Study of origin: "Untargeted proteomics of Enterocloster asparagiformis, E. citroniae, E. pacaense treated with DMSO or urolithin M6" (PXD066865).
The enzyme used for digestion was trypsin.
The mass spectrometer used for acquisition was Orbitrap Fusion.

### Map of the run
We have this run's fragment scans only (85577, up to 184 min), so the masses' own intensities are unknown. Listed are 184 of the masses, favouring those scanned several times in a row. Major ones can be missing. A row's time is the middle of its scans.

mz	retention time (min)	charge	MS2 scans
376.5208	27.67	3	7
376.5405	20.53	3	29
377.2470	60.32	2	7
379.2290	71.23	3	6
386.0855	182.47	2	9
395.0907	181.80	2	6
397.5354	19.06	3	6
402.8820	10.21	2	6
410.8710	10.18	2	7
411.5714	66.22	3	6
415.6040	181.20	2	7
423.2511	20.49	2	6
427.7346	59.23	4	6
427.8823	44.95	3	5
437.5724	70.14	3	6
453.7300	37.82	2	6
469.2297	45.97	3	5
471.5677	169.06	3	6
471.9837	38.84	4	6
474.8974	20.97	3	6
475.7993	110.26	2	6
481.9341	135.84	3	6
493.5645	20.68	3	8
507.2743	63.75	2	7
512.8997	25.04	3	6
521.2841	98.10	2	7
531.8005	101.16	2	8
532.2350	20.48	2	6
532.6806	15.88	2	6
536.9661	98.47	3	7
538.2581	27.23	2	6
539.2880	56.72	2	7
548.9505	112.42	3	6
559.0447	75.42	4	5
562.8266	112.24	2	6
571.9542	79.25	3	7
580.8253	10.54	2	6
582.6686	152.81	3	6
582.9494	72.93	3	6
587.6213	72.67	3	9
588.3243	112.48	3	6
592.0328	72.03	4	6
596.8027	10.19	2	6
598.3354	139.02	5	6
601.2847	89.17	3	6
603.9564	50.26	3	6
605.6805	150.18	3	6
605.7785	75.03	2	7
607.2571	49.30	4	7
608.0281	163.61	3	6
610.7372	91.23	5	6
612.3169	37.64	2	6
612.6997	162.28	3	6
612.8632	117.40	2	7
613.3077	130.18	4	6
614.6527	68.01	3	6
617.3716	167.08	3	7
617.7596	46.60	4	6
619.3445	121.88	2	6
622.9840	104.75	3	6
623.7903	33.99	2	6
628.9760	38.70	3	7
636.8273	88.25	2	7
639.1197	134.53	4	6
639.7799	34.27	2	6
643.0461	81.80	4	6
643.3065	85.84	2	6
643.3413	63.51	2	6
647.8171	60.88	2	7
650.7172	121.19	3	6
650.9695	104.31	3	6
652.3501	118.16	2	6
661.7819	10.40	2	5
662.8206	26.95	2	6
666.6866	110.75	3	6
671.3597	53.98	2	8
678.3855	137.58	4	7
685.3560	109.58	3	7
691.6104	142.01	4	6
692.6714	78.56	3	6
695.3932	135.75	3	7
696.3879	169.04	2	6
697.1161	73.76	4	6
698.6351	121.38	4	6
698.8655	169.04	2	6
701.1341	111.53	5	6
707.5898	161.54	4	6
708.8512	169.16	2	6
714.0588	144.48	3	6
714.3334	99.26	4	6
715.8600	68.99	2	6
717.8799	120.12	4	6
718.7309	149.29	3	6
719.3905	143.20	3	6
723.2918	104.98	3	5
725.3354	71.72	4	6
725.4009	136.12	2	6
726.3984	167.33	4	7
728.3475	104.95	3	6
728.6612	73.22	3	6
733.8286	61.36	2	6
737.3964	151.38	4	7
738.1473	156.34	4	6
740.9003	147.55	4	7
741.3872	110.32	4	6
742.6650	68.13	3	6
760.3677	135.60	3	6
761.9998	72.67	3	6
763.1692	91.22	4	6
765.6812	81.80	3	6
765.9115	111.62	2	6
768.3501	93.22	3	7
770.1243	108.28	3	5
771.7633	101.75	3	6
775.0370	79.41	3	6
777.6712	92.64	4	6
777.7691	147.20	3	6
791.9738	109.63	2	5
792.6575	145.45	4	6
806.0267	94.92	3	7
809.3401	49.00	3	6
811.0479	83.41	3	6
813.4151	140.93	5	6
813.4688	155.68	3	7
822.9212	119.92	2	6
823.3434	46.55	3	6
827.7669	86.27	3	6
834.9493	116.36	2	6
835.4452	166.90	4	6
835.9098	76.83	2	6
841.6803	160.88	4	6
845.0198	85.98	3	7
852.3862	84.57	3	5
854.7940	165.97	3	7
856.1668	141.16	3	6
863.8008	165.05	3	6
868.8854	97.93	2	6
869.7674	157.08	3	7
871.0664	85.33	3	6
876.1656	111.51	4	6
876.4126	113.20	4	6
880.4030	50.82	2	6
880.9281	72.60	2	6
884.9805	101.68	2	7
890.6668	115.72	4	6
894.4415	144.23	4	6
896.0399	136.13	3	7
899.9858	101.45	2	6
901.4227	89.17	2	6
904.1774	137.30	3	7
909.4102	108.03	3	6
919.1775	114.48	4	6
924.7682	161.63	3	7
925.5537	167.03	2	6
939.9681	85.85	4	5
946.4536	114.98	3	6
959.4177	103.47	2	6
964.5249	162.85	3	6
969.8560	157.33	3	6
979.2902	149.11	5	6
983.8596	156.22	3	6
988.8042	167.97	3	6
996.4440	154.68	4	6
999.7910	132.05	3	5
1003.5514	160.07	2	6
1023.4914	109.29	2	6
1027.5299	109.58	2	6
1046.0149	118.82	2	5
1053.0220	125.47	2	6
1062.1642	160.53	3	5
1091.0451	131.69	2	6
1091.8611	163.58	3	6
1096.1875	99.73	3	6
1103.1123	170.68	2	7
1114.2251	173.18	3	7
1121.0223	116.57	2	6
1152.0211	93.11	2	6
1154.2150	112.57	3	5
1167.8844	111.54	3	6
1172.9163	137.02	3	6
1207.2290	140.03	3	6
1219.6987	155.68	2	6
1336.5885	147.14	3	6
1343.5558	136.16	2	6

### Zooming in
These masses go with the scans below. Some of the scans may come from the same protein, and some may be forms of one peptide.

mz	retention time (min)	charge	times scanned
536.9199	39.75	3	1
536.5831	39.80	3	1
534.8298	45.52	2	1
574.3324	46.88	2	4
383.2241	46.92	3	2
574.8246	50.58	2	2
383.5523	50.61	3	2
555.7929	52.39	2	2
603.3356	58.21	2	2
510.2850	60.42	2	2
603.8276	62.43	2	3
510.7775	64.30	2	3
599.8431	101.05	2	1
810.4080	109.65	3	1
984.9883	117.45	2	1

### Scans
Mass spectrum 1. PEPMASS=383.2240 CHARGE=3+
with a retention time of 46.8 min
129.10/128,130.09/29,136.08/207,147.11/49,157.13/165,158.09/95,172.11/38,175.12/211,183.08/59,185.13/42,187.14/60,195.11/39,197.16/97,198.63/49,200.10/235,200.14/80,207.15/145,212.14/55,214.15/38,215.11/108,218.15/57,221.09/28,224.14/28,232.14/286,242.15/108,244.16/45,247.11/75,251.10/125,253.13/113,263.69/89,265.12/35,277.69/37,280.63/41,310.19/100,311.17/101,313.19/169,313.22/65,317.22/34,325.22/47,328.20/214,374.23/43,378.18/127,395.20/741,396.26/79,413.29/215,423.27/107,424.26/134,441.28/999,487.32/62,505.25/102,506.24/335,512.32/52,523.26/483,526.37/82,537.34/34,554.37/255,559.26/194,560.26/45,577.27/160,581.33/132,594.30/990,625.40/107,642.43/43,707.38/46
Possible identities:
1. KAQIIAQYGR (firm, 99%)
Source protein: Small ribosomal subunit protein uS15 (rpsO, A0A3E2VDE5, Enterocloster citroniae)
Assigned peaks: 136.08 (Imm-Y), 157.13 (IA-CO internal), 158.09 (y1-NH3), 172.11 (AQ-CO internal), 175.12 (y1), 185.13 (IA internal), 200.10 (AQ internal), 200.14 (b2), 212.14 (b4-H2O²⁺), 214.15 (QI-CO internal), 215.11 (y2-NH3), 221.09 (YG internal), 232.14 (y2), 242.15 (QI internal), 277.69 (b5²⁺), 310.19 (b3-H2O), 311.17 (b3-NH3), 313.19 (AQI internal), 328.20 (b3), 378.18 (y3-NH3), 395.20 (y3), 413.29 (a4), 423.27 (b4-H2O), 424.26 (b4-NH3), 441.28 (b4), 505.25 (y4-H2O), 506.24 (y4-NH3), 523.26 (y4), 526.37 (a5), 537.34 (b5-NH3), 554.37 (b5), 577.27 (y5-NH3), 594.30 (y5), 625.40 (b6), 707.38 (y6)

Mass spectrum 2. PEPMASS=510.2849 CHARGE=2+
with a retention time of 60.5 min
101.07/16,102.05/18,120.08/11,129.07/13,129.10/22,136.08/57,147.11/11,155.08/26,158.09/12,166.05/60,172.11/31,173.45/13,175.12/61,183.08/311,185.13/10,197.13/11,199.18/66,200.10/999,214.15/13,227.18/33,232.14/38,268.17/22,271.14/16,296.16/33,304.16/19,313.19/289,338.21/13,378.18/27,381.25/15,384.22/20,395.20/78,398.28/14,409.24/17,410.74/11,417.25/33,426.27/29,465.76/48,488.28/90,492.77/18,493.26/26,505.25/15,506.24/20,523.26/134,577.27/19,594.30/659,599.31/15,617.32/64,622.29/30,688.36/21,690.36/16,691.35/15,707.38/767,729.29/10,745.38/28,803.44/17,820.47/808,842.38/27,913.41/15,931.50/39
Against scan 1, the neutral mass is about 128.09 Da lighter. Recurring here: scan 1's y1, y2, y3, y4, y5 and y6. Shifted by that mass: that scan's b3 to 200.10 (b2 here), b4 to 313.19 (b3 here), b5 to 426.27 (b4 here).
Possible identities:
1. AQIIAQYGR (firm, 99%)
Source protein: Small ribosomal subunit protein uS15 (rpsO, A0A3E2VDE5, Enterocloster citroniae)
Assigned peaks: 101.07 (Imm-Q), 136.08 (Imm-Y), 158.09 (y1-NH3), 172.11 (a2), 175.12 (y1), 183.08 (b2-NH3), 185.13 (IA internal), 199.18 (II-CO internal), 200.10 (b2), 227.18 (II internal), 232.14 (y2), 296.16 (b3-NH3), 313.19 (b3), 378.18 (y3-NH3), 395.20 (y3), 398.28 (a4), 409.24 (b4-NH3), 410.74 (y7²⁺), 426.27 (b4), 505.25 (y4-H2O), 506.24 (y4-NH3), 523.26 (y4), 577.27 (y5-NH3), 594.30 (y5), 690.36 (y6-NH3), 707.38 (y6), 803.44 (y7-NH3), 820.47 (y7), 931.50 (y8-NH3)
Looks chimeric with: VGGHAAEYGAEALER, 3+, precursor 510.58. Ions: 304.16 (y2), 417.25 (y3), 488.28 (y4), 617.32 (y5), 622.29 (b7), 688.36 (y6), 745.38 (y7), 842.38 (b9), 913.41 (b10)

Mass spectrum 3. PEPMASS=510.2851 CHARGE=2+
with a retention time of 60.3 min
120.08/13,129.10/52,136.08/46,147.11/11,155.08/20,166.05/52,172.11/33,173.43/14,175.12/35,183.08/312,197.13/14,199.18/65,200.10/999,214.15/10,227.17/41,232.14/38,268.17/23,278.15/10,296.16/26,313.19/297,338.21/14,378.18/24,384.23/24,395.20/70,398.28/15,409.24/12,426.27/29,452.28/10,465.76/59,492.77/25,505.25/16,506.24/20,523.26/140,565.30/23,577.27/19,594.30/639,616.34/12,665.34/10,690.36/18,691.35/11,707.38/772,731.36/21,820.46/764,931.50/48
Same precursor as scan 2 and at about the same time. The peaks in common include that scan's b4, y1, y2, y3, y4, y5, y6 and y7.
Possible identities:
1. AQIIAQYGR (firm, 99%)
Source protein: Small ribosomal subunit protein uS15 (rpsO, A0A3E2VDE5, Enterocloster citroniae)
Assigned peaks: 136.08 (Imm-Y), 172.11 (a2), 175.12 (y1), 183.08 (b2-NH3), 199.18 (II-CO internal), 200.10 (b2), 227.17 (II internal), 232.14 (y2), 296.16 (b3-NH3), 313.19 (b3), 378.18 (y3-NH3), 395.20 (y3), 398.28 (a4), 409.24 (b4-NH3), 426.27 (b4), 505.25 (y4-H2O), 506.24 (y4-NH3), 523.26 (y4), 577.27 (y5-NH3), 594.30 (y5), 690.36 (y6-NH3), 707.38 (y6), 820.46 (y7), 931.50 (y8-NH3)

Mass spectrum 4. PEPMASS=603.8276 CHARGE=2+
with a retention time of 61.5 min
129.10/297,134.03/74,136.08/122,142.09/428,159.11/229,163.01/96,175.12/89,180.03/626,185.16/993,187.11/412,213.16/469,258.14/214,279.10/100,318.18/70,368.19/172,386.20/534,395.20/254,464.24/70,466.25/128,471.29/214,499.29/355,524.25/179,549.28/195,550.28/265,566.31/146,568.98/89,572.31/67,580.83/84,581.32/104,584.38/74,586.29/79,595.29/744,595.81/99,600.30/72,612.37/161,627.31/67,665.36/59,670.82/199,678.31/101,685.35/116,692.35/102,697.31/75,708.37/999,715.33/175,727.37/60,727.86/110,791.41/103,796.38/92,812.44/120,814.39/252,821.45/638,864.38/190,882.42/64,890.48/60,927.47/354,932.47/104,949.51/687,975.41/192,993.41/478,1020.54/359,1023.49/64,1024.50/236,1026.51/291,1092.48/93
Possible identities:
1. K[Carboxymethyl]AQIIAEYGR (fair, 75%)
Source protein: Small ribosomal subunit protein uS15 (rpsO, A0A3E2VDE5, Enterocloster citroniae) (or a close relative), if the peptide is right
Assigned peaks: 136.08 (Imm-Y), 159.11 (a1), 175.12 (y1), 258.14 (b2), 368.19 (b3-H2O), 386.20 (b3), 395.20 (y3), 466.25 (y8-H2O²⁺), 471.29 (a4), 499.29 (b4), 524.25 (y4), 584.38 (a5), 595.29 (y5), 612.37 (b5), 708.37 (y6), 812.44 (b7), 821.45 (y7), 932.47 (y8-NH3), 949.51 (y8), 1020.54 (y9)

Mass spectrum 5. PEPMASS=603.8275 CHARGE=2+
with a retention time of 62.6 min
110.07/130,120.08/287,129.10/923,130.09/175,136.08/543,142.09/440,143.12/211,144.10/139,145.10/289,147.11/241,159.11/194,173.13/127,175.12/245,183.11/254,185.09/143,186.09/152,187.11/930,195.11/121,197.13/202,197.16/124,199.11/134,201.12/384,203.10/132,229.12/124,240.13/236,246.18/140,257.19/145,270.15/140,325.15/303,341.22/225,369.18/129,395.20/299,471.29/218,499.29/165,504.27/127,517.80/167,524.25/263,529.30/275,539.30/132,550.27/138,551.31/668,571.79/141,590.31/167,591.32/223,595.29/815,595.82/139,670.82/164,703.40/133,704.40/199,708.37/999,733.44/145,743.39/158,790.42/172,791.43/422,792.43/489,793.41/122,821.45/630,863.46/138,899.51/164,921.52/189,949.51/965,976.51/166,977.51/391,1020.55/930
Possible identities:
1. K[Carboxymethyl]AQIIAEYGR (fair, 75%)
Source protein: Small ribosomal subunit protein uS15 (rpsO, A0A3E2VDE5, Enterocloster citroniae) (or a close relative), if the peptide is right
Assigned peaks: 136.08 (Imm-Y), 159.11 (a1), 175.12 (y1), 240.13 (b2-H2O), 369.18 (b3-NH3), 395.20 (y3), 471.29 (a4), 499.29 (b4), 524.25 (y4), 595.29 (y5), 708.37 (y6), 821.45 (y7), 949.51 (y8), 1020.55 (y9)

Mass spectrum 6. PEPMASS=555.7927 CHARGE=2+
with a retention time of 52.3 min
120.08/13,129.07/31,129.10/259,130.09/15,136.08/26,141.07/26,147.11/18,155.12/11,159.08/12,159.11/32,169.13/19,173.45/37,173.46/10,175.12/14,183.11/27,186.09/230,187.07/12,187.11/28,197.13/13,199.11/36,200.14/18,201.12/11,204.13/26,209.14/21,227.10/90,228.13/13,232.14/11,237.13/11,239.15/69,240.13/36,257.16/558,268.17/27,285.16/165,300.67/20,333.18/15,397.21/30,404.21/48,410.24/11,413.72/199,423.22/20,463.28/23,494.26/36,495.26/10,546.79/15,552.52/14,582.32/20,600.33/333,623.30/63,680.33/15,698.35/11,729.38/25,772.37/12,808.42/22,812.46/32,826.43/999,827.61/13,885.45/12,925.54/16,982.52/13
Possible identities:
1. GAGVPEPVAEGK (firm, 99%)
Source protein: Flavin reductase (CLOSTASPAR_00629, C0CUU0, [Clostridium] asparagiforme)
Assigned peaks: 129.07 (b2), 129.10 (y1-H2O), 130.09 (y1-NH3), 147.11 (y1), 159.08 (EG-CO internal), 169.13 (VP-CO internal), 186.09 (b3), 187.07 (EG internal), 187.11 (y2-NH3), 197.13 (VP internal), 199.11 (PE-CO internal), 204.13 (y2), 227.10 (PE internal), 228.13 (AGV internal), 257.16 (a4), 268.17 (PVA internal), 285.16 (b4), 300.67 (y6²⁺), 333.18 (y3), 397.21 (EPVA internal), 404.21 (y4), 413.72 (y8²⁺), 423.22 (VPEP internal), 494.26 (PEPVA internal), 546.79 (prec-H2O²⁺), 582.32 (y6-H2O), 600.33 (y6), 623.30 (PEPVAE internal), 729.38 (y7), 808.42 (y8-H2O), 826.43 (y8), 982.52 (y10)

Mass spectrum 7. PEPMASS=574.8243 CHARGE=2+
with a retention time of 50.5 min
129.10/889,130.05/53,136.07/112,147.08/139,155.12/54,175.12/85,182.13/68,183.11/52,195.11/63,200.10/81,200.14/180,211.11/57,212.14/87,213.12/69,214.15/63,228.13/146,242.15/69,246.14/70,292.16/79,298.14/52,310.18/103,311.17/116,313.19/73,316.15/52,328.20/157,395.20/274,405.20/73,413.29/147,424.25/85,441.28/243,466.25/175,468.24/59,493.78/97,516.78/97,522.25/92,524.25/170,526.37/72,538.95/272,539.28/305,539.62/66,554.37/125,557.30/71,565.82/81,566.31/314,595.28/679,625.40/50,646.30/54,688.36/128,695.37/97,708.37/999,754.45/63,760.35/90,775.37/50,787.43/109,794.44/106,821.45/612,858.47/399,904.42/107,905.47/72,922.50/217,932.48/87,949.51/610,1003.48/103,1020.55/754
Possible identities:
1. KAQIIAEYGR (firm, 99%)
Source protein: Small ribosomal subunit protein uS15 (rpsO, A0A3E2VDE5, Enterocloster citroniae) (or a close relative)
Assigned peaks: 136.07 (Imm-Y), 175.12 (y1), 182.13 (b2-H2O), 183.11 (b2-NH3), 200.10 (AQ internal), 200.14 (b2), 214.15 (QI-CO internal), 242.15 (QI internal), 310.18 (b3-H2O), 311.17 (b3-NH3), 313.19 (AQI internal), 328.20 (b3), 395.20 (y3), 413.29 (a4), 424.25 (b4-NH3), 441.28 (b4), 466.25 (y8-H2O²⁺), 524.25 (y4), 526.37 (a5), 554.37 (b5), 565.82 (prec-H2O²⁺), 566.31 (prec-NH3²⁺), 595.28 (y5), 625.40 (b6), 708.37 (y6), 754.45 (b7), 821.45 (y7), 932.48 (y8-NH3), 949.51 (y8), 1020.55 (y9)

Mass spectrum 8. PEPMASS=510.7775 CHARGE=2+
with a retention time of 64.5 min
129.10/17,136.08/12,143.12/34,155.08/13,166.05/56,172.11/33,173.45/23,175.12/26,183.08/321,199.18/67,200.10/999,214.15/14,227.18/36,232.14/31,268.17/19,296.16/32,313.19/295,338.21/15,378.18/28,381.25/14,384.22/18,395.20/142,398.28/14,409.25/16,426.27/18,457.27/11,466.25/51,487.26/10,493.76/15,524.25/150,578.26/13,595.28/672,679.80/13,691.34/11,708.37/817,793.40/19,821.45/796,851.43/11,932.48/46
Relative to scan 7, the neutral mass is about 128.09 Da lighter. The peaks in common include scan 7's y1, y3, y4, y5, y6 and y7. Shifted by that mass: scan 7's b3 to 200.10 (b2 here), b4 to 313.19 (b3 here), b5 to 426.27 (b4 here).
Possible identities:
1. AQIIAEYGR (firm, 99%)
Source protein: Small ribosomal subunit protein uS15 (rpsO, A0A3E2VDE5, Enterocloster citroniae) (or a close relative)
Assigned peaks: 136.08 (Imm-Y), 172.11 (a2), 175.12 (y1), 183.08 (b2-NH3), 199.18 (II-CO internal), 200.10 (b2), 227.18 (II internal), 232.14 (y2), 296.16 (b3-NH3), 313.19 (b3), 378.18 (y3-NH3), 395.20 (y3), 398.28 (a4), 409.25 (b4-NH3), 426.27 (b4), 466.25 (y8-H2O²⁺), 524.25 (y4), 578.26 (y5-NH3), 595.28 (y5), 691.34 (y6-NH3), 708.37 (y6), 821.45 (y7), 932.48 (y8-NH3)

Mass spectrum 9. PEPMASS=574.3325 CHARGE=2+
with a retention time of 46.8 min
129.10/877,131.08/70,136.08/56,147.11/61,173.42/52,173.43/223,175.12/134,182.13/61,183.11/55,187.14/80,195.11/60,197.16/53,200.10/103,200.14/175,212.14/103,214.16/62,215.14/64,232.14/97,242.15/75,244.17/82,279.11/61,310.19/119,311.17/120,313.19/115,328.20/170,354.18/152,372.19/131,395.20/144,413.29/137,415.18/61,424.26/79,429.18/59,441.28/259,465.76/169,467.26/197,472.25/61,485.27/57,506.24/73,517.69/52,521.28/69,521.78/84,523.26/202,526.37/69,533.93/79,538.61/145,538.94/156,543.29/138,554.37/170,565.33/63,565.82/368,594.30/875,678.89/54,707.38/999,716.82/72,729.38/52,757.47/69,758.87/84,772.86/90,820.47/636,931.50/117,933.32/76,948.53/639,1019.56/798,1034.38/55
The same neutral mass as scan 1, at another charge and at about the same time. Shared peaks include scan 1's b4, b5, y1, y2, y3, y4, y5 and y6.
Possible identities:
1. KAQIIAQYGR (firm, 99%)
Source protein: Small ribosomal subunit protein uS15 (rpsO, A0A3E2VDE5, Enterocloster citroniae)
Assigned peaks: 136.08 (Imm-Y), 175.12 (y1), 182.13 (b2-H2O), 183.11 (b2-NH3), 200.10 (AQ internal), 200.14 (b2), 214.16 (QI-CO internal), 232.14 (y2), 242.15 (QI internal), 310.19 (b3-H2O), 311.17 (b3-NH3), 313.19 (AQI internal), 328.20 (b3), 395.20 (y3), 413.29 (a4), 424.26 (b4-NH3), 441.28 (b4), 523.26 (y4), 526.37 (a5), 554.37 (b5), 565.33 (prec-H2O²⁺), 565.82 (prec-NH3²⁺), 594.30 (y5), 707.38 (y6), 820.47 (y7), 931.50 (y8-NH3), 948.53 (y8), 1019.56 (y9)

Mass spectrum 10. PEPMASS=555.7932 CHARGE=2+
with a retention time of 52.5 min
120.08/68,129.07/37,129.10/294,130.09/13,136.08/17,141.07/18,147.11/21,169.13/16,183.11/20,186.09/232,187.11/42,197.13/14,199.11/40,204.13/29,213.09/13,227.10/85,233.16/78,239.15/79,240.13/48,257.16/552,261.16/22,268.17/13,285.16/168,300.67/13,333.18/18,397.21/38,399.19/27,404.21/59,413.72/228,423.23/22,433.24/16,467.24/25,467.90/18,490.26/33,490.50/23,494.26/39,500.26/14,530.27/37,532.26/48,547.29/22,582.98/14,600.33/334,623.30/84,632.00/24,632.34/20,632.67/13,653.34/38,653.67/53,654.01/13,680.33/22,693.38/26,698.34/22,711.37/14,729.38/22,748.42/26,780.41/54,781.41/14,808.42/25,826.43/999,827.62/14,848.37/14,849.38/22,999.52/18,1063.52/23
Same precursor as scan 6 and at about the same time. The peaks in common include scan 6's y2, y3, y4, y6, y6²⁺, y7, y8 and y8²⁺.
Possible identities:
1. GAGVPEPVAEGK (firm, 99%)
Source protein: Flavin reductase (CLOSTASPAR_00629, C0CUU0, [Clostridium] asparagiforme)
Assigned peaks: 129.07 (b2), 129.10 (y1-H2O), 130.09 (y1-NH3), 147.11 (y1), 169.13 (VP-CO internal), 186.09 (b3), 187.11 (y2-NH3), 197.13 (VP internal), 199.11 (PE-CO internal), 204.13 (y2), 227.10 (PE internal), 257.16 (a4), 268.17 (PVA internal), 285.16 (b4), 300.67 (y6²⁺), 333.18 (y3), 397.21 (EPVA internal), 404.21 (y4), 413.72 (y8²⁺), 423.23 (VPEP internal), 494.26 (PEPVA internal), 600.33 (y6), 623.30 (PEPVAE internal), 711.37 (y7-H2O), 729.38 (y7), 808.42 (y8-H2O), 826.43 (y8)

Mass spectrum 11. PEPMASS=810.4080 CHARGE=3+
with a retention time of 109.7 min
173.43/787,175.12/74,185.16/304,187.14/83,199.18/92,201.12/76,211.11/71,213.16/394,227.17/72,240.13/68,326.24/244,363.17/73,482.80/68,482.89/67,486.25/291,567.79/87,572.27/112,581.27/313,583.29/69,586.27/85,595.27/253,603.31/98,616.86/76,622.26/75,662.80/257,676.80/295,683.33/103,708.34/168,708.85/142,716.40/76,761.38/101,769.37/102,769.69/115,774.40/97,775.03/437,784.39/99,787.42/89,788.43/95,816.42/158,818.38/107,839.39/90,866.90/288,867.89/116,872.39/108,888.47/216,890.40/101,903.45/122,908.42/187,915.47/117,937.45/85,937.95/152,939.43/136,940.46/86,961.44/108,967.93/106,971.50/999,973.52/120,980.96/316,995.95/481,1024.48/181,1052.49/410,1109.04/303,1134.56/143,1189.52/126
Possible identities:
1. VLLINGSPHGAGC[+58.0055]TYTALEEVAR (good, 90%)
Source protein: Flavin reductase (CLOSTASPAR_00629, C0CUU0, [Clostridium] asparagiforme)
Assigned peaks: 175.12 (y1), 185.16 (a2), 213.16 (b2), 326.24 (b3), 567.79 (y10-H2O²⁺), 603.31 (y5), 716.40 (y6), 787.42 (y7), 818.38 (y15²⁺), 866.90 (y16²⁺), 888.47 (y8), 995.95 (y19²⁺), 1052.49 (y20²⁺), 1109.04 (y21²⁺), 1134.56 (y10-H2O)

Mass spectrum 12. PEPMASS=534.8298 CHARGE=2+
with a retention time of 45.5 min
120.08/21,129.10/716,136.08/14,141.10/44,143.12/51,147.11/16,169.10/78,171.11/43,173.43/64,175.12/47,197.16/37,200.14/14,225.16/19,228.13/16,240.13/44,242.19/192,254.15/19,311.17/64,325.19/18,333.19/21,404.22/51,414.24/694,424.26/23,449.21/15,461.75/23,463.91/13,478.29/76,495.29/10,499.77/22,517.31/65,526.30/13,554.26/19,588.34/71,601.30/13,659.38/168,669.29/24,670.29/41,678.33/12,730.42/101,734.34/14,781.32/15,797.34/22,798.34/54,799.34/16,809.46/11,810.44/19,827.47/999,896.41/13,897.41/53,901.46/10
Possible identities:
1. LKPAAAIASAR (firm, 99%)
Source protein: Flavin reductase (CLOSTASPAR_00629, C0CUU0, [Clostridium] asparagiforme)
Assigned peaks: 141.10 (PA-CO internal), 169.10 (PA internal), 175.12 (y1), 225.16 (b2-NH3), 240.13 (PAA internal), 242.19 (b2), 311.17 (PAAA internal), 333.19 (y3), 404.22 (y4), 414.24 (y9²⁺), 424.26 (PAAAI internal), 478.29 (y10²⁺), 495.29 (PAAAIA internal), 517.31 (y5), 588.34 (y6), 659.38 (y7), 730.42 (y8), 809.46 (y9-H2O), 810.44 (y9-NH3), 827.47 (y9)
Looks chimeric with: AVVQDSYER, 2+, precursor 533.76. Ions: 171.11 (b2), 554.26 (y4), 669.29 (y5), 797.34 (y6), 896.41 (y7)

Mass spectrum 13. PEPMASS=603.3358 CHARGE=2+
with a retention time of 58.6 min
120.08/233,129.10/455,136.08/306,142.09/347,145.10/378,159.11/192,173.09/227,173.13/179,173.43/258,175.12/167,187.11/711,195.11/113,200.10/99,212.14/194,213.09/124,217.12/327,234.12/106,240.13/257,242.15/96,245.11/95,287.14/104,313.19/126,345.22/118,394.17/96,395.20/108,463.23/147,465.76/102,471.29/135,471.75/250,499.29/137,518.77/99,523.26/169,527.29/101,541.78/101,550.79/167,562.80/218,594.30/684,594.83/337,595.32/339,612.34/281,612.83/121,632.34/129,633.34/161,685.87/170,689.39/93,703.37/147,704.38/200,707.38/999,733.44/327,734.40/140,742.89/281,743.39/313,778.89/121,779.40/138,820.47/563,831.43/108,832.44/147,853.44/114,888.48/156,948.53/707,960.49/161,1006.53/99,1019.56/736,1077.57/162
Compared with scan 9, the neutral mass is about 58.01 Da heavier. Recurring here: scan 9's y1, y3, y4, y5, y6, y7, y8 and y9. Moved by the same mass: scan 9's b4 to 499.29.
Possible identities:
1. K[Carboxymethyl]AQIIAQYGR (fair, 75%)
Source protein: Small ribosomal subunit protein uS15 (rpsO, A0A3E2VDE5, Enterocloster citroniae), if the peptide is right
Assigned peaks: 136.08 (Imm-Y), 159.11 (a1), 175.12 (y1), 240.13 (b2-H2O), 313.19 (AQI internal), 395.20 (y3), 471.29 (a4), 499.29 (b4), 523.26 (y4), 594.30 (y5), 594.83 (prec-NH3²⁺), 707.38 (y6), 820.47 (y7), 948.53 (y8), 1019.56 (y9)

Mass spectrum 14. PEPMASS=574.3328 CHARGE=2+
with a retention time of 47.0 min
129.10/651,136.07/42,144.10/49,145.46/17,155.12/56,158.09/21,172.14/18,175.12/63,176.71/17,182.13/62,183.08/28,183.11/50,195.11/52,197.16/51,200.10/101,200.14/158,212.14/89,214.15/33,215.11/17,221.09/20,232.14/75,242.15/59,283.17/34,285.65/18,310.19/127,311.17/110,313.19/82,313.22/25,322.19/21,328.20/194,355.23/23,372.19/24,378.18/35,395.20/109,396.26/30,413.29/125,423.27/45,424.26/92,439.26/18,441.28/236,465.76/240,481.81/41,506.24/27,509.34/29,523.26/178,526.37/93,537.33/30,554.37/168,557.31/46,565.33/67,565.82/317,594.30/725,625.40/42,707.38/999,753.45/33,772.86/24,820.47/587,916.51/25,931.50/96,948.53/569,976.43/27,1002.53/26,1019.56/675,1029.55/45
Same precursor as scan 9 and at about the same time. Shared peaks include that scan's y2, y3, y4, y5, y6, y7, y8 and y9.
Possible identities:
1. KAQIIAQYGR (firm, 99%)
Source protein: Small ribosomal subunit protein uS15 (rpsO, A0A3E2VDE5, Enterocloster citroniae)
Assigned peaks: 136.07 (Imm-Y), 158.09 (y1-NH3), 172.14 (a2), 175.12 (y1), 182.13 (b2-H2O), 183.11 (b2-NH3), 200.10 (AQ internal), 200.14 (b2), 214.15 (QI-CO internal), 215.11 (y2-NH3), 221.09 (YG internal), 232.14 (y2), 242.15 (QI internal), 310.19 (b3-H2O), 311.17 (b3-NH3), 313.19 (AQI internal), 328.20 (b3), 355.23 (QII internal), 378.18 (y3-NH3), 395.20 (y3), 413.29 (a4), 423.27 (b4-H2O), 424.26 (b4-NH3), 441.28 (b4), 506.24 (y4-NH3), 523.26 (y4), 526.37 (a5), 537.33 (b5-NH3), 554.37 (b5), 565.33 (prec-H2O²⁺), 565.82 (prec-NH3²⁺), 594.30 (y5), 625.40 (b6), 707.38 (y6), 820.47 (y7), 931.50 (y8-NH3), 948.53 (y8), 1002.53 (y9-NH3), 1019.56 (y9)

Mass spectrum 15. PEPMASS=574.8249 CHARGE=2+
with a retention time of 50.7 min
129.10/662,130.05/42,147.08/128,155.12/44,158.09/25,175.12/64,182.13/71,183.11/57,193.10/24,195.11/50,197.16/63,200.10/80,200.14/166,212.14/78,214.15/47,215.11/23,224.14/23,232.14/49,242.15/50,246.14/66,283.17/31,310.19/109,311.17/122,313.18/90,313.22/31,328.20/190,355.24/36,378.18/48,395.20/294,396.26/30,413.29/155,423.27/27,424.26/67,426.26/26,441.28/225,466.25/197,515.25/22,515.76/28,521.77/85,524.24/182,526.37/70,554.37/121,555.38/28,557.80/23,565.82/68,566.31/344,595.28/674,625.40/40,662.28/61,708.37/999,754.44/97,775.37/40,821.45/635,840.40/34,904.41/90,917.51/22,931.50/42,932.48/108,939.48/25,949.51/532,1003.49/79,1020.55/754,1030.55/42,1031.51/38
Same precursor as scan 7 and at about the same time. The peaks in common include that scan's y1, y3, y4, y5, y6, y7, y8 and y9.
Possible identities:
1. KAQIIAEYGR (firm, 99%)
Source protein: Small ribosomal subunit protein uS15 (rpsO, A0A3E2VDE5, Enterocloster citroniae) (or a close relative)
Assigned peaks: 158.09 (y1-NH3), 175.12 (y1), 182.13 (b2-H2O), 183.11 (b2-NH3), 200.10 (AQ internal), 200.14 (b2), 214.15 (QI-CO internal), 215.11 (y2-NH3), 232.14 (y2), 242.15 (QI internal), 310.19 (b3-H2O), 311.17 (b3-NH3), 313.18 (AQI internal), 328.20 (b3), 355.24 (QII internal), 378.18 (y3-NH3), 395.20 (y3), 413.29 (a4), 423.27 (b4-H2O), 424.26 (b4-NH3), 441.28 (b4), 466.25 (y8-H2O²⁺), 524.24 (y4), 526.37 (a5), 554.37 (b5), 565.82 (prec-H2O²⁺), 566.31 (prec-NH3²⁺), 595.28 (y5), 625.40 (b6), 708.37 (y6), 754.44 (b7), 821.45 (y7), 917.51 (b8), 931.50 (y8-H2O), 932.48 (y8-NH3), 949.51 (y8), 1020.55 (y9)

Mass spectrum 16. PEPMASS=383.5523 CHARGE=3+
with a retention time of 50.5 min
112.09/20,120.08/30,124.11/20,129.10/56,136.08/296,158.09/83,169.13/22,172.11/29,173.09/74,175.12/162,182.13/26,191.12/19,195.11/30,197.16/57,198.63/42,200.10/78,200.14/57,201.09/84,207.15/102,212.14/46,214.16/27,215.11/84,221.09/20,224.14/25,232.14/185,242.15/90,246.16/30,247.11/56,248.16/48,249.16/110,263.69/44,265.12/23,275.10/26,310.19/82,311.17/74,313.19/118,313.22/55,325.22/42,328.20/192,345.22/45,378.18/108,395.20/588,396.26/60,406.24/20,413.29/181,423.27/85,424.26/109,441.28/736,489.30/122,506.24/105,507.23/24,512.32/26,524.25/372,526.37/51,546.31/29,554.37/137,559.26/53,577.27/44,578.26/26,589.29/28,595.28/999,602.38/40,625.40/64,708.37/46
The same neutral mass as scan 15, in a different charge state and at about the same time. Shared peaks include scan 15's b5, b6, y1, y2, y3, y4, y5 and y6.
Possible identities:
1. KAQIIAEYGR (firm, 99%)
Source protein: Small ribosomal subunit protein uS15 (rpsO, A0A3E2VDE5, Enterocloster citroniae) (or a close relative)
Assigned peaks: 112.09 (Imm-R-NH3), 136.08 (Imm-Y), 158.09 (y1-NH3), 172.11 (AQ-CO internal), 173.09 (AE-CO internal), 175.12 (y1), 182.13 (b2-H2O), 200.10 (AQ internal), 200.14 (b2), 201.09 (AE internal), 212.14 (b4-H2O²⁺), 214.16 (QI-CO internal), 215.11 (y2-NH3), 221.09 (YG internal), 232.14 (y2), 242.15 (QI internal), 310.19 (b3-H2O), 311.17 (b3-NH3), 313.19 (AQI internal), 328.20 (b3), 378.18 (y3-NH3), 395.20 (y3), 413.29 (a4), 423.27 (b4-H2O), 424.26 (b4-NH3), 441.28 (b4), 506.24 (y4-H2O), 524.25 (y4), 526.37 (a5), 554.37 (b5), 577.27 (y5-H2O), 578.26 (y5-NH3), 595.28 (y5), 625.40 (b6), 708.37 (y6)

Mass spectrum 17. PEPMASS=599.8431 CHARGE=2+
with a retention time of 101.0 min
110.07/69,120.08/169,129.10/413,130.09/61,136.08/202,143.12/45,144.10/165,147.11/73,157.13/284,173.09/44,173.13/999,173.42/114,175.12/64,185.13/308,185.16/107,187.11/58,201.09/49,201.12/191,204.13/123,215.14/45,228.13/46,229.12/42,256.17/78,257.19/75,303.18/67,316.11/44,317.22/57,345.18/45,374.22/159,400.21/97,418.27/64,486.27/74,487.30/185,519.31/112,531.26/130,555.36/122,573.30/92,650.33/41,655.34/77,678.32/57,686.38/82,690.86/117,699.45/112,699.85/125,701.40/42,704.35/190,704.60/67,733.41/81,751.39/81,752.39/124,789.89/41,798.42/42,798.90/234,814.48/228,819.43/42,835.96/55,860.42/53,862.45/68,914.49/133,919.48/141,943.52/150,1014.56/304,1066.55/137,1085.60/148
Possible identities:
1. IAAEDVLLAAGR (firm, 99%)
Source protein: NAD-dependent epimerase/dehydratase family protein (GPL26_04115, A0A3E2VMJ0, Enterocloster citroniae)
Assigned peaks: 157.13 (a2), 175.12 (y1), 185.13 (b2), 256.17 (b3), 303.18 (y3), 316.11 (AED internal), 374.22 (y4), 487.30 (y5), 699.45 (y7), 814.48 (y8), 943.52 (y9), 1014.56 (y10), 1085.60 (y11)
Looks chimeric with: SISEKWFGEDVTTIGK, 3+, precursor 599.64. Ions: 147.11 (y1), 201.12 (b2), 204.13 (y2), 317.22 (y3), 418.27 (y4), 519.31 (y5), 733.41 (y7), 862.45 (y8), 919.48 (y9), 1066.55 (y10)

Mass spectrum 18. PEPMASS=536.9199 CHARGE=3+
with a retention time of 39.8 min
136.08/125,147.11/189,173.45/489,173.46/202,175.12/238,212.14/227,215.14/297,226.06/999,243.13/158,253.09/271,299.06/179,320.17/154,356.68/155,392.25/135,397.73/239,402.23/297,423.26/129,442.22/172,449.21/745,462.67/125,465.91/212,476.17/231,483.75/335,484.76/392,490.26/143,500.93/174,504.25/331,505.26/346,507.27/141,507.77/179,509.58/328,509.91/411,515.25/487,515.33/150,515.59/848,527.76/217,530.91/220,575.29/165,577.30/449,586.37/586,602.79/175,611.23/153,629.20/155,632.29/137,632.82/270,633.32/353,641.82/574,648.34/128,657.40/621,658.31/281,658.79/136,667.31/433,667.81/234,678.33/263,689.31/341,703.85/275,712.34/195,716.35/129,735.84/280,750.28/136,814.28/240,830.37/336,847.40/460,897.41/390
Possible identities:
1. HDGGM[Oxidation]DANHAAQLVR as its M+1 isotope (firm, 99%)
Source protein: Phosphocarrier, HPr family (CLOSTASPAR_03272, C0D1Y3, [Clostridium] asparagiforme)
Assigned peaks: 175.12 (y1), 253.09 (b2), 397.73 (y7²⁺), 476.17 (b9²⁺), 515.25 (prec-CH4SO³⁺), 515.33 (y4), 515.59 (prec-CH4SO³⁺ iso1), 530.91 (prec-NH3³⁺), 586.37 (y5), 611.23 (b12²⁺), 629.20 (b6), 657.40 (y6), 678.33 (y13²⁺), 735.84 (y14²⁺), 750.28 (b8-CH4SO), 814.28 (b8)

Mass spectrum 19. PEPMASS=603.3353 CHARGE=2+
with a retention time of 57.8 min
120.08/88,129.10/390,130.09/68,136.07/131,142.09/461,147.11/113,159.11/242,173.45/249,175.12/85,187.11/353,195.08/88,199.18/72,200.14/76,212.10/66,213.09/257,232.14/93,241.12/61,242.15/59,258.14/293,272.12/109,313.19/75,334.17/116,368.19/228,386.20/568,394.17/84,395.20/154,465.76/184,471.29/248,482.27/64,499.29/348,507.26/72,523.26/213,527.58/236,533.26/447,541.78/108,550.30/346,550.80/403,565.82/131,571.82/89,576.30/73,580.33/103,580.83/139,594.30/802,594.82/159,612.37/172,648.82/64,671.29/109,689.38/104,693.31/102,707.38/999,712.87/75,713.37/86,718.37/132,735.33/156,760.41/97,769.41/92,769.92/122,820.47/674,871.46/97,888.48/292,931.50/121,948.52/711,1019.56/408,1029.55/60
Compared with scan 14, the neutral mass is about 58.00 Da heavier. Recurring here: that scan's y2, y3, y4, y5, y6, y7, y8 and y9. Moved by the same mass: that scan's b2 to 258.14, b3 to 386.20, b4 to 499.29, b5 to 612.37.
Possible identities:
1. K[Carboxymethyl]AQIIAQYGR (fair, 75%)
Source protein: Small ribosomal subunit protein uS15 (rpsO, A0A3E2VDE5, Enterocloster citroniae), if the peptide is right
Assigned peaks: 136.07 (Imm-Y), 159.11 (a1), 175.12 (y1), 232.14 (y2), 241.12 (b2-NH3), 242.15 (QI internal), 258.14 (b2), 313.19 (AQI internal), 368.19 (b3-H2O), 386.20 (b3), 395.20 (y3), 471.29 (a4), 499.29 (b4), 523.26 (y4), 594.30 (y5), 594.82 (prec-NH3²⁺), 612.37 (b5), 707.38 (y6), 820.47 (y7), 931.50 (y8-NH3), 948.52 (y8), 1019.56 (y9)

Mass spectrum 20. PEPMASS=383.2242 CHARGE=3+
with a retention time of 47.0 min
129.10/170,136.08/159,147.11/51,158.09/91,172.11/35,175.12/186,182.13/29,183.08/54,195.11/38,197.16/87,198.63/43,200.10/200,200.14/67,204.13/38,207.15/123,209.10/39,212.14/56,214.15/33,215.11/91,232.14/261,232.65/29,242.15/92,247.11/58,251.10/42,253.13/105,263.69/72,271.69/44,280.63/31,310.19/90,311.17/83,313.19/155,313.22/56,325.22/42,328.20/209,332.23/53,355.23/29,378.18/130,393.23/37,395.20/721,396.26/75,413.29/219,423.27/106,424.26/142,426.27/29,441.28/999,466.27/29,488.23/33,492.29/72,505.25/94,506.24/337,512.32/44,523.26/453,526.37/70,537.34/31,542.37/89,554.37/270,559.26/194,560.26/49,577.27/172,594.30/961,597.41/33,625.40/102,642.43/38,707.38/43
The same neutral mass as scan 14, at another charge and at about the same time. The peaks in common include that scan's b5, b6, y1, y2, y3, y4, y5 and y6.
Possible identities:
1. KAQIIAQYGR (firm, 99%)
Source protein: Small ribosomal subunit protein uS15 (rpsO, A0A3E2VDE5, Enterocloster citroniae)
Assigned peaks: 136.08 (Imm-Y), 158.09 (y1-NH3), 172.11 (AQ-CO internal), 175.12 (y1), 182.13 (b2-H2O), 200.10 (AQ internal), 200.14 (b2), 212.14 (b4-H2O²⁺), 214.15 (QI-CO internal), 215.11 (y2-NH3), 232.14 (y2), 242.15 (QI internal), 310.19 (b3-H2O), 311.17 (b3-NH3), 313.19 (AQI internal), 328.20 (b3), 355.23 (QII internal), 378.18 (y3-NH3), 395.20 (y3), 413.29 (a4), 423.27 (b4-H2O), 424.26 (b4-NH3), 426.27 (AQII internal), 441.28 (b4), 505.25 (y4-H2O), 506.24 (y4-NH3), 523.26 (y4), 526.37 (a5), 537.34 (b5-NH3), 554.37 (b5), 577.27 (y5-NH3), 594.30 (y5), 597.41 (a6), 625.40 (b6), 707.38 (y6)

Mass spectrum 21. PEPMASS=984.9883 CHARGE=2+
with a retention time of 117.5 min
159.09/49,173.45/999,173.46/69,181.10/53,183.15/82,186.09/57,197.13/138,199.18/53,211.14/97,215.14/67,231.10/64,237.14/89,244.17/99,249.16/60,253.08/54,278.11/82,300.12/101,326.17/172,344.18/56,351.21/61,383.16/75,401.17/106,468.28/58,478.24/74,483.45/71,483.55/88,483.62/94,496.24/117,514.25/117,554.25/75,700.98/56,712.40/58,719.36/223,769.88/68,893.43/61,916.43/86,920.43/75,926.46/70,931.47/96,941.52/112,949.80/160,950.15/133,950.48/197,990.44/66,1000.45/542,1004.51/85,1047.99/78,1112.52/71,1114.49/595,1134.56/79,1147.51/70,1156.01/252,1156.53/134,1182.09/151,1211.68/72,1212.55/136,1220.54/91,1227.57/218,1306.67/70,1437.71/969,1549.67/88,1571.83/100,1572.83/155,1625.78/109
Possible identities:
1. ITESTPLINPYWEYSR (firm, 99%)
Source protein: NAD-dependent epimerase/dehydratase family protein (GPL26_04115, A0A3E2VMJ0, Enterocloster citroniae)
Assigned peaks: 159.09 (Imm-W), 197.13 (b2-H2O), 215.14 (b2), 326.17 (b3-H2O), 344.18 (b3), 514.25 (b5-H2O), 554.25 (y4), 719.36 (y11²⁺), 769.88 (y12²⁺), 1000.45 (y7), 1114.49 (y8), 1227.57 (y9), 1437.71 (y11), 1625.78 (y13)

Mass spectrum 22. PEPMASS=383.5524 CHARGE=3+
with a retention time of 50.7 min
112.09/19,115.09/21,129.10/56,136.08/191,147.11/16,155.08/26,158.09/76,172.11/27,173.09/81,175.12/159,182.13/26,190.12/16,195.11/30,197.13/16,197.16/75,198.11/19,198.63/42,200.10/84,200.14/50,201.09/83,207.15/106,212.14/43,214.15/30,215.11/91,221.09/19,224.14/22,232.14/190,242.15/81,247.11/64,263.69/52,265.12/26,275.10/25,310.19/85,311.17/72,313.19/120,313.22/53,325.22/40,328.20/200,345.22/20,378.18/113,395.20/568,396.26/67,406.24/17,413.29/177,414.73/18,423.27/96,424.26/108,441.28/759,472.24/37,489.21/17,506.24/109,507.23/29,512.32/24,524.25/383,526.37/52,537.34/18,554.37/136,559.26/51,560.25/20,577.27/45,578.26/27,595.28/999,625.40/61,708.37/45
The same neutral mass as scan 15, in a different charge state and at about the same time. Shared peaks include scan 15's b5, b6, y1, y2, y3, y4, y5 and y6.
Possible identities:
1. KAQIIAEYGR (firm, 99%)
Source protein: Small ribosomal subunit protein uS15 (rpsO, A0A3E2VDE5, Enterocloster citroniae) (or a close relative)
Assigned peaks: 112.09 (Imm-R-NH3), 136.08 (Imm-Y), 158.09 (y1-NH3), 172.11 (AQ-CO internal), 173.09 (AE-CO internal), 175.12 (y1), 182.13 (b2-H2O), 198.11 (y3²⁺), 200.10 (AQ internal), 200.14 (b2), 201.09 (AE internal), 212.14 (b4-H2O²⁺), 214.15 (QI-CO internal), 215.11 (y2-NH3), 221.09 (YG internal), 232.14 (y2), 242.15 (QI internal), 310.19 (b3-H2O), 311.17 (b3-NH3), 313.19 (AQI internal), 328.20 (b3), 378.18 (y3-NH3), 395.20 (y3), 413.29 (a4), 423.27 (b4-H2O), 424.26 (b4-NH3), 441.28 (b4), 506.24 (y4-H2O), 524.25 (y4), 526.37 (a5), 537.34 (b5-NH3), 554.37 (b5), 577.27 (y5-H2O), 578.26 (y5-NH3), 595.28 (y5), 625.40 (b6), 708.37 (y6)

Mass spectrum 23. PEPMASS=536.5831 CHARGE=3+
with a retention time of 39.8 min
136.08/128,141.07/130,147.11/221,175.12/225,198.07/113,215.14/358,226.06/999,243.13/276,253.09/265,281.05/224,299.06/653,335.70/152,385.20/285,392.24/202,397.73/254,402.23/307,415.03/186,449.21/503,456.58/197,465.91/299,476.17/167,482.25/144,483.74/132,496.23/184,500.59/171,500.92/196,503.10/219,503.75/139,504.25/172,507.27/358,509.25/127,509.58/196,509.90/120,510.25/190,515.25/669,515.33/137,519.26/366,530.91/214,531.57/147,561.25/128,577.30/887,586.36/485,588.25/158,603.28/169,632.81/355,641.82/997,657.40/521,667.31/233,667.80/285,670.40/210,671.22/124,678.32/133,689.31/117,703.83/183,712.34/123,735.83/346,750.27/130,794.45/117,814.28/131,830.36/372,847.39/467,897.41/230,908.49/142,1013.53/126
Possible identities:
1. HDGGM[Oxidation]DANHAAQLVR (firm, 99%)
Source protein: Phosphocarrier, HPr family (CLOSTASPAR_03272, C0D1Y3, [Clostridium] asparagiforme)
Assigned peaks: 175.12 (y1), 253.09 (b2), 397.73 (y7²⁺), 476.17 (b9²⁺), 515.25 (prec-CH4SO³⁺), 515.33 (y4), 530.91 (prec-NH3³⁺), 586.36 (y5), 657.40 (y6), 678.32 (y13²⁺), 735.83 (y14²⁺), 794.45 (y7), 814.28 (b8), 908.49 (y8)

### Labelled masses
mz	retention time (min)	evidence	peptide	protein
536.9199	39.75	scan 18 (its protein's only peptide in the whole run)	HDGGM[Oxidation]DANHAAQLVR as its M+1 isotope	Phosphocarrier, HPr family (C0D1Y3) (rests on one peptide)
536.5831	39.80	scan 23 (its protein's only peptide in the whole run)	HDGGM[Oxidation]DANHAAQLVR	Phosphocarrier, HPr family (C0D1Y3) (rests on one peptide)
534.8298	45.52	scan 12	LKPAAAIASAR	Flavin reductase (C0CUU0)
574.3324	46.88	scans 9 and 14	KAQIIAQYGR	rpsO
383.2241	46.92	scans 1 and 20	KAQIIAQYGR	rpsO
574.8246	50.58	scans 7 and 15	KAQIIAEYGR	rpsO (or a close relative)
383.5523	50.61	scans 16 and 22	KAQIIAEYGR	rpsO (or a close relative)
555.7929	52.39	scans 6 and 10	GAGVPEPVAEGK	Flavin reductase (C0CUU0)
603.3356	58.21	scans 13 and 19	K[Carboxymethyl]AQIIAQYGR (uncertain)	rpsO, if the peptide is right
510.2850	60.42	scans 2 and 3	AQIIAQYGR	rpsO
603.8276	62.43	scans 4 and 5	K[Carboxymethyl]AQIIAEYGR (uncertain)	rpsO (or a close relative), if the peptide is right
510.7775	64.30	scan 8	AQIIAEYGR	rpsO (or a close relative)
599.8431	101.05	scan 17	IAAEDVLLAAGR	NAD-dependent epimerase/dehydratase family protein (A0A3E2VMJ0)
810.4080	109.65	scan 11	VLLINGSPHGAGC[+58.0055]TYTALEEVAR	Flavin reductase (C0CUU0)
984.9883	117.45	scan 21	ITESTPLINPYWEYSR	NAD-dependent epimerase/dehydratase family protein (A0A3E2VMJ0)

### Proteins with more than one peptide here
- Scans 1, 2, 3, 7, 8, 9, 14, 15, 16, 20 and 22: 4 peptides of Small ribosomal subunit protein uS15 (rpsO, A0A3E2VDE5, Enterocloster citroniae). These scans cover residues 7-16 of its 88 residues. 2 of the peptides could also come from a close relative. Scans 4, 5, 13 and 19 may belong here too.
- Scans 6, 10, 11 and 12: 3 peptides of Flavin reductase (CLOSTASPAR_00629, C0CUU0, [Clostridium] asparagiforme). These scans cover residues 3-25, 110-120 and 188-199 of its 206 residues.
- Scans 17 and 21: 2 peptides of NAD-dependent epimerase/dehydratase family protein (GPL26_04115, A0A3E2VMJ0, Enterocloster citroniae). These scans cover residues 109-124 and 127-138 of its 339 residues.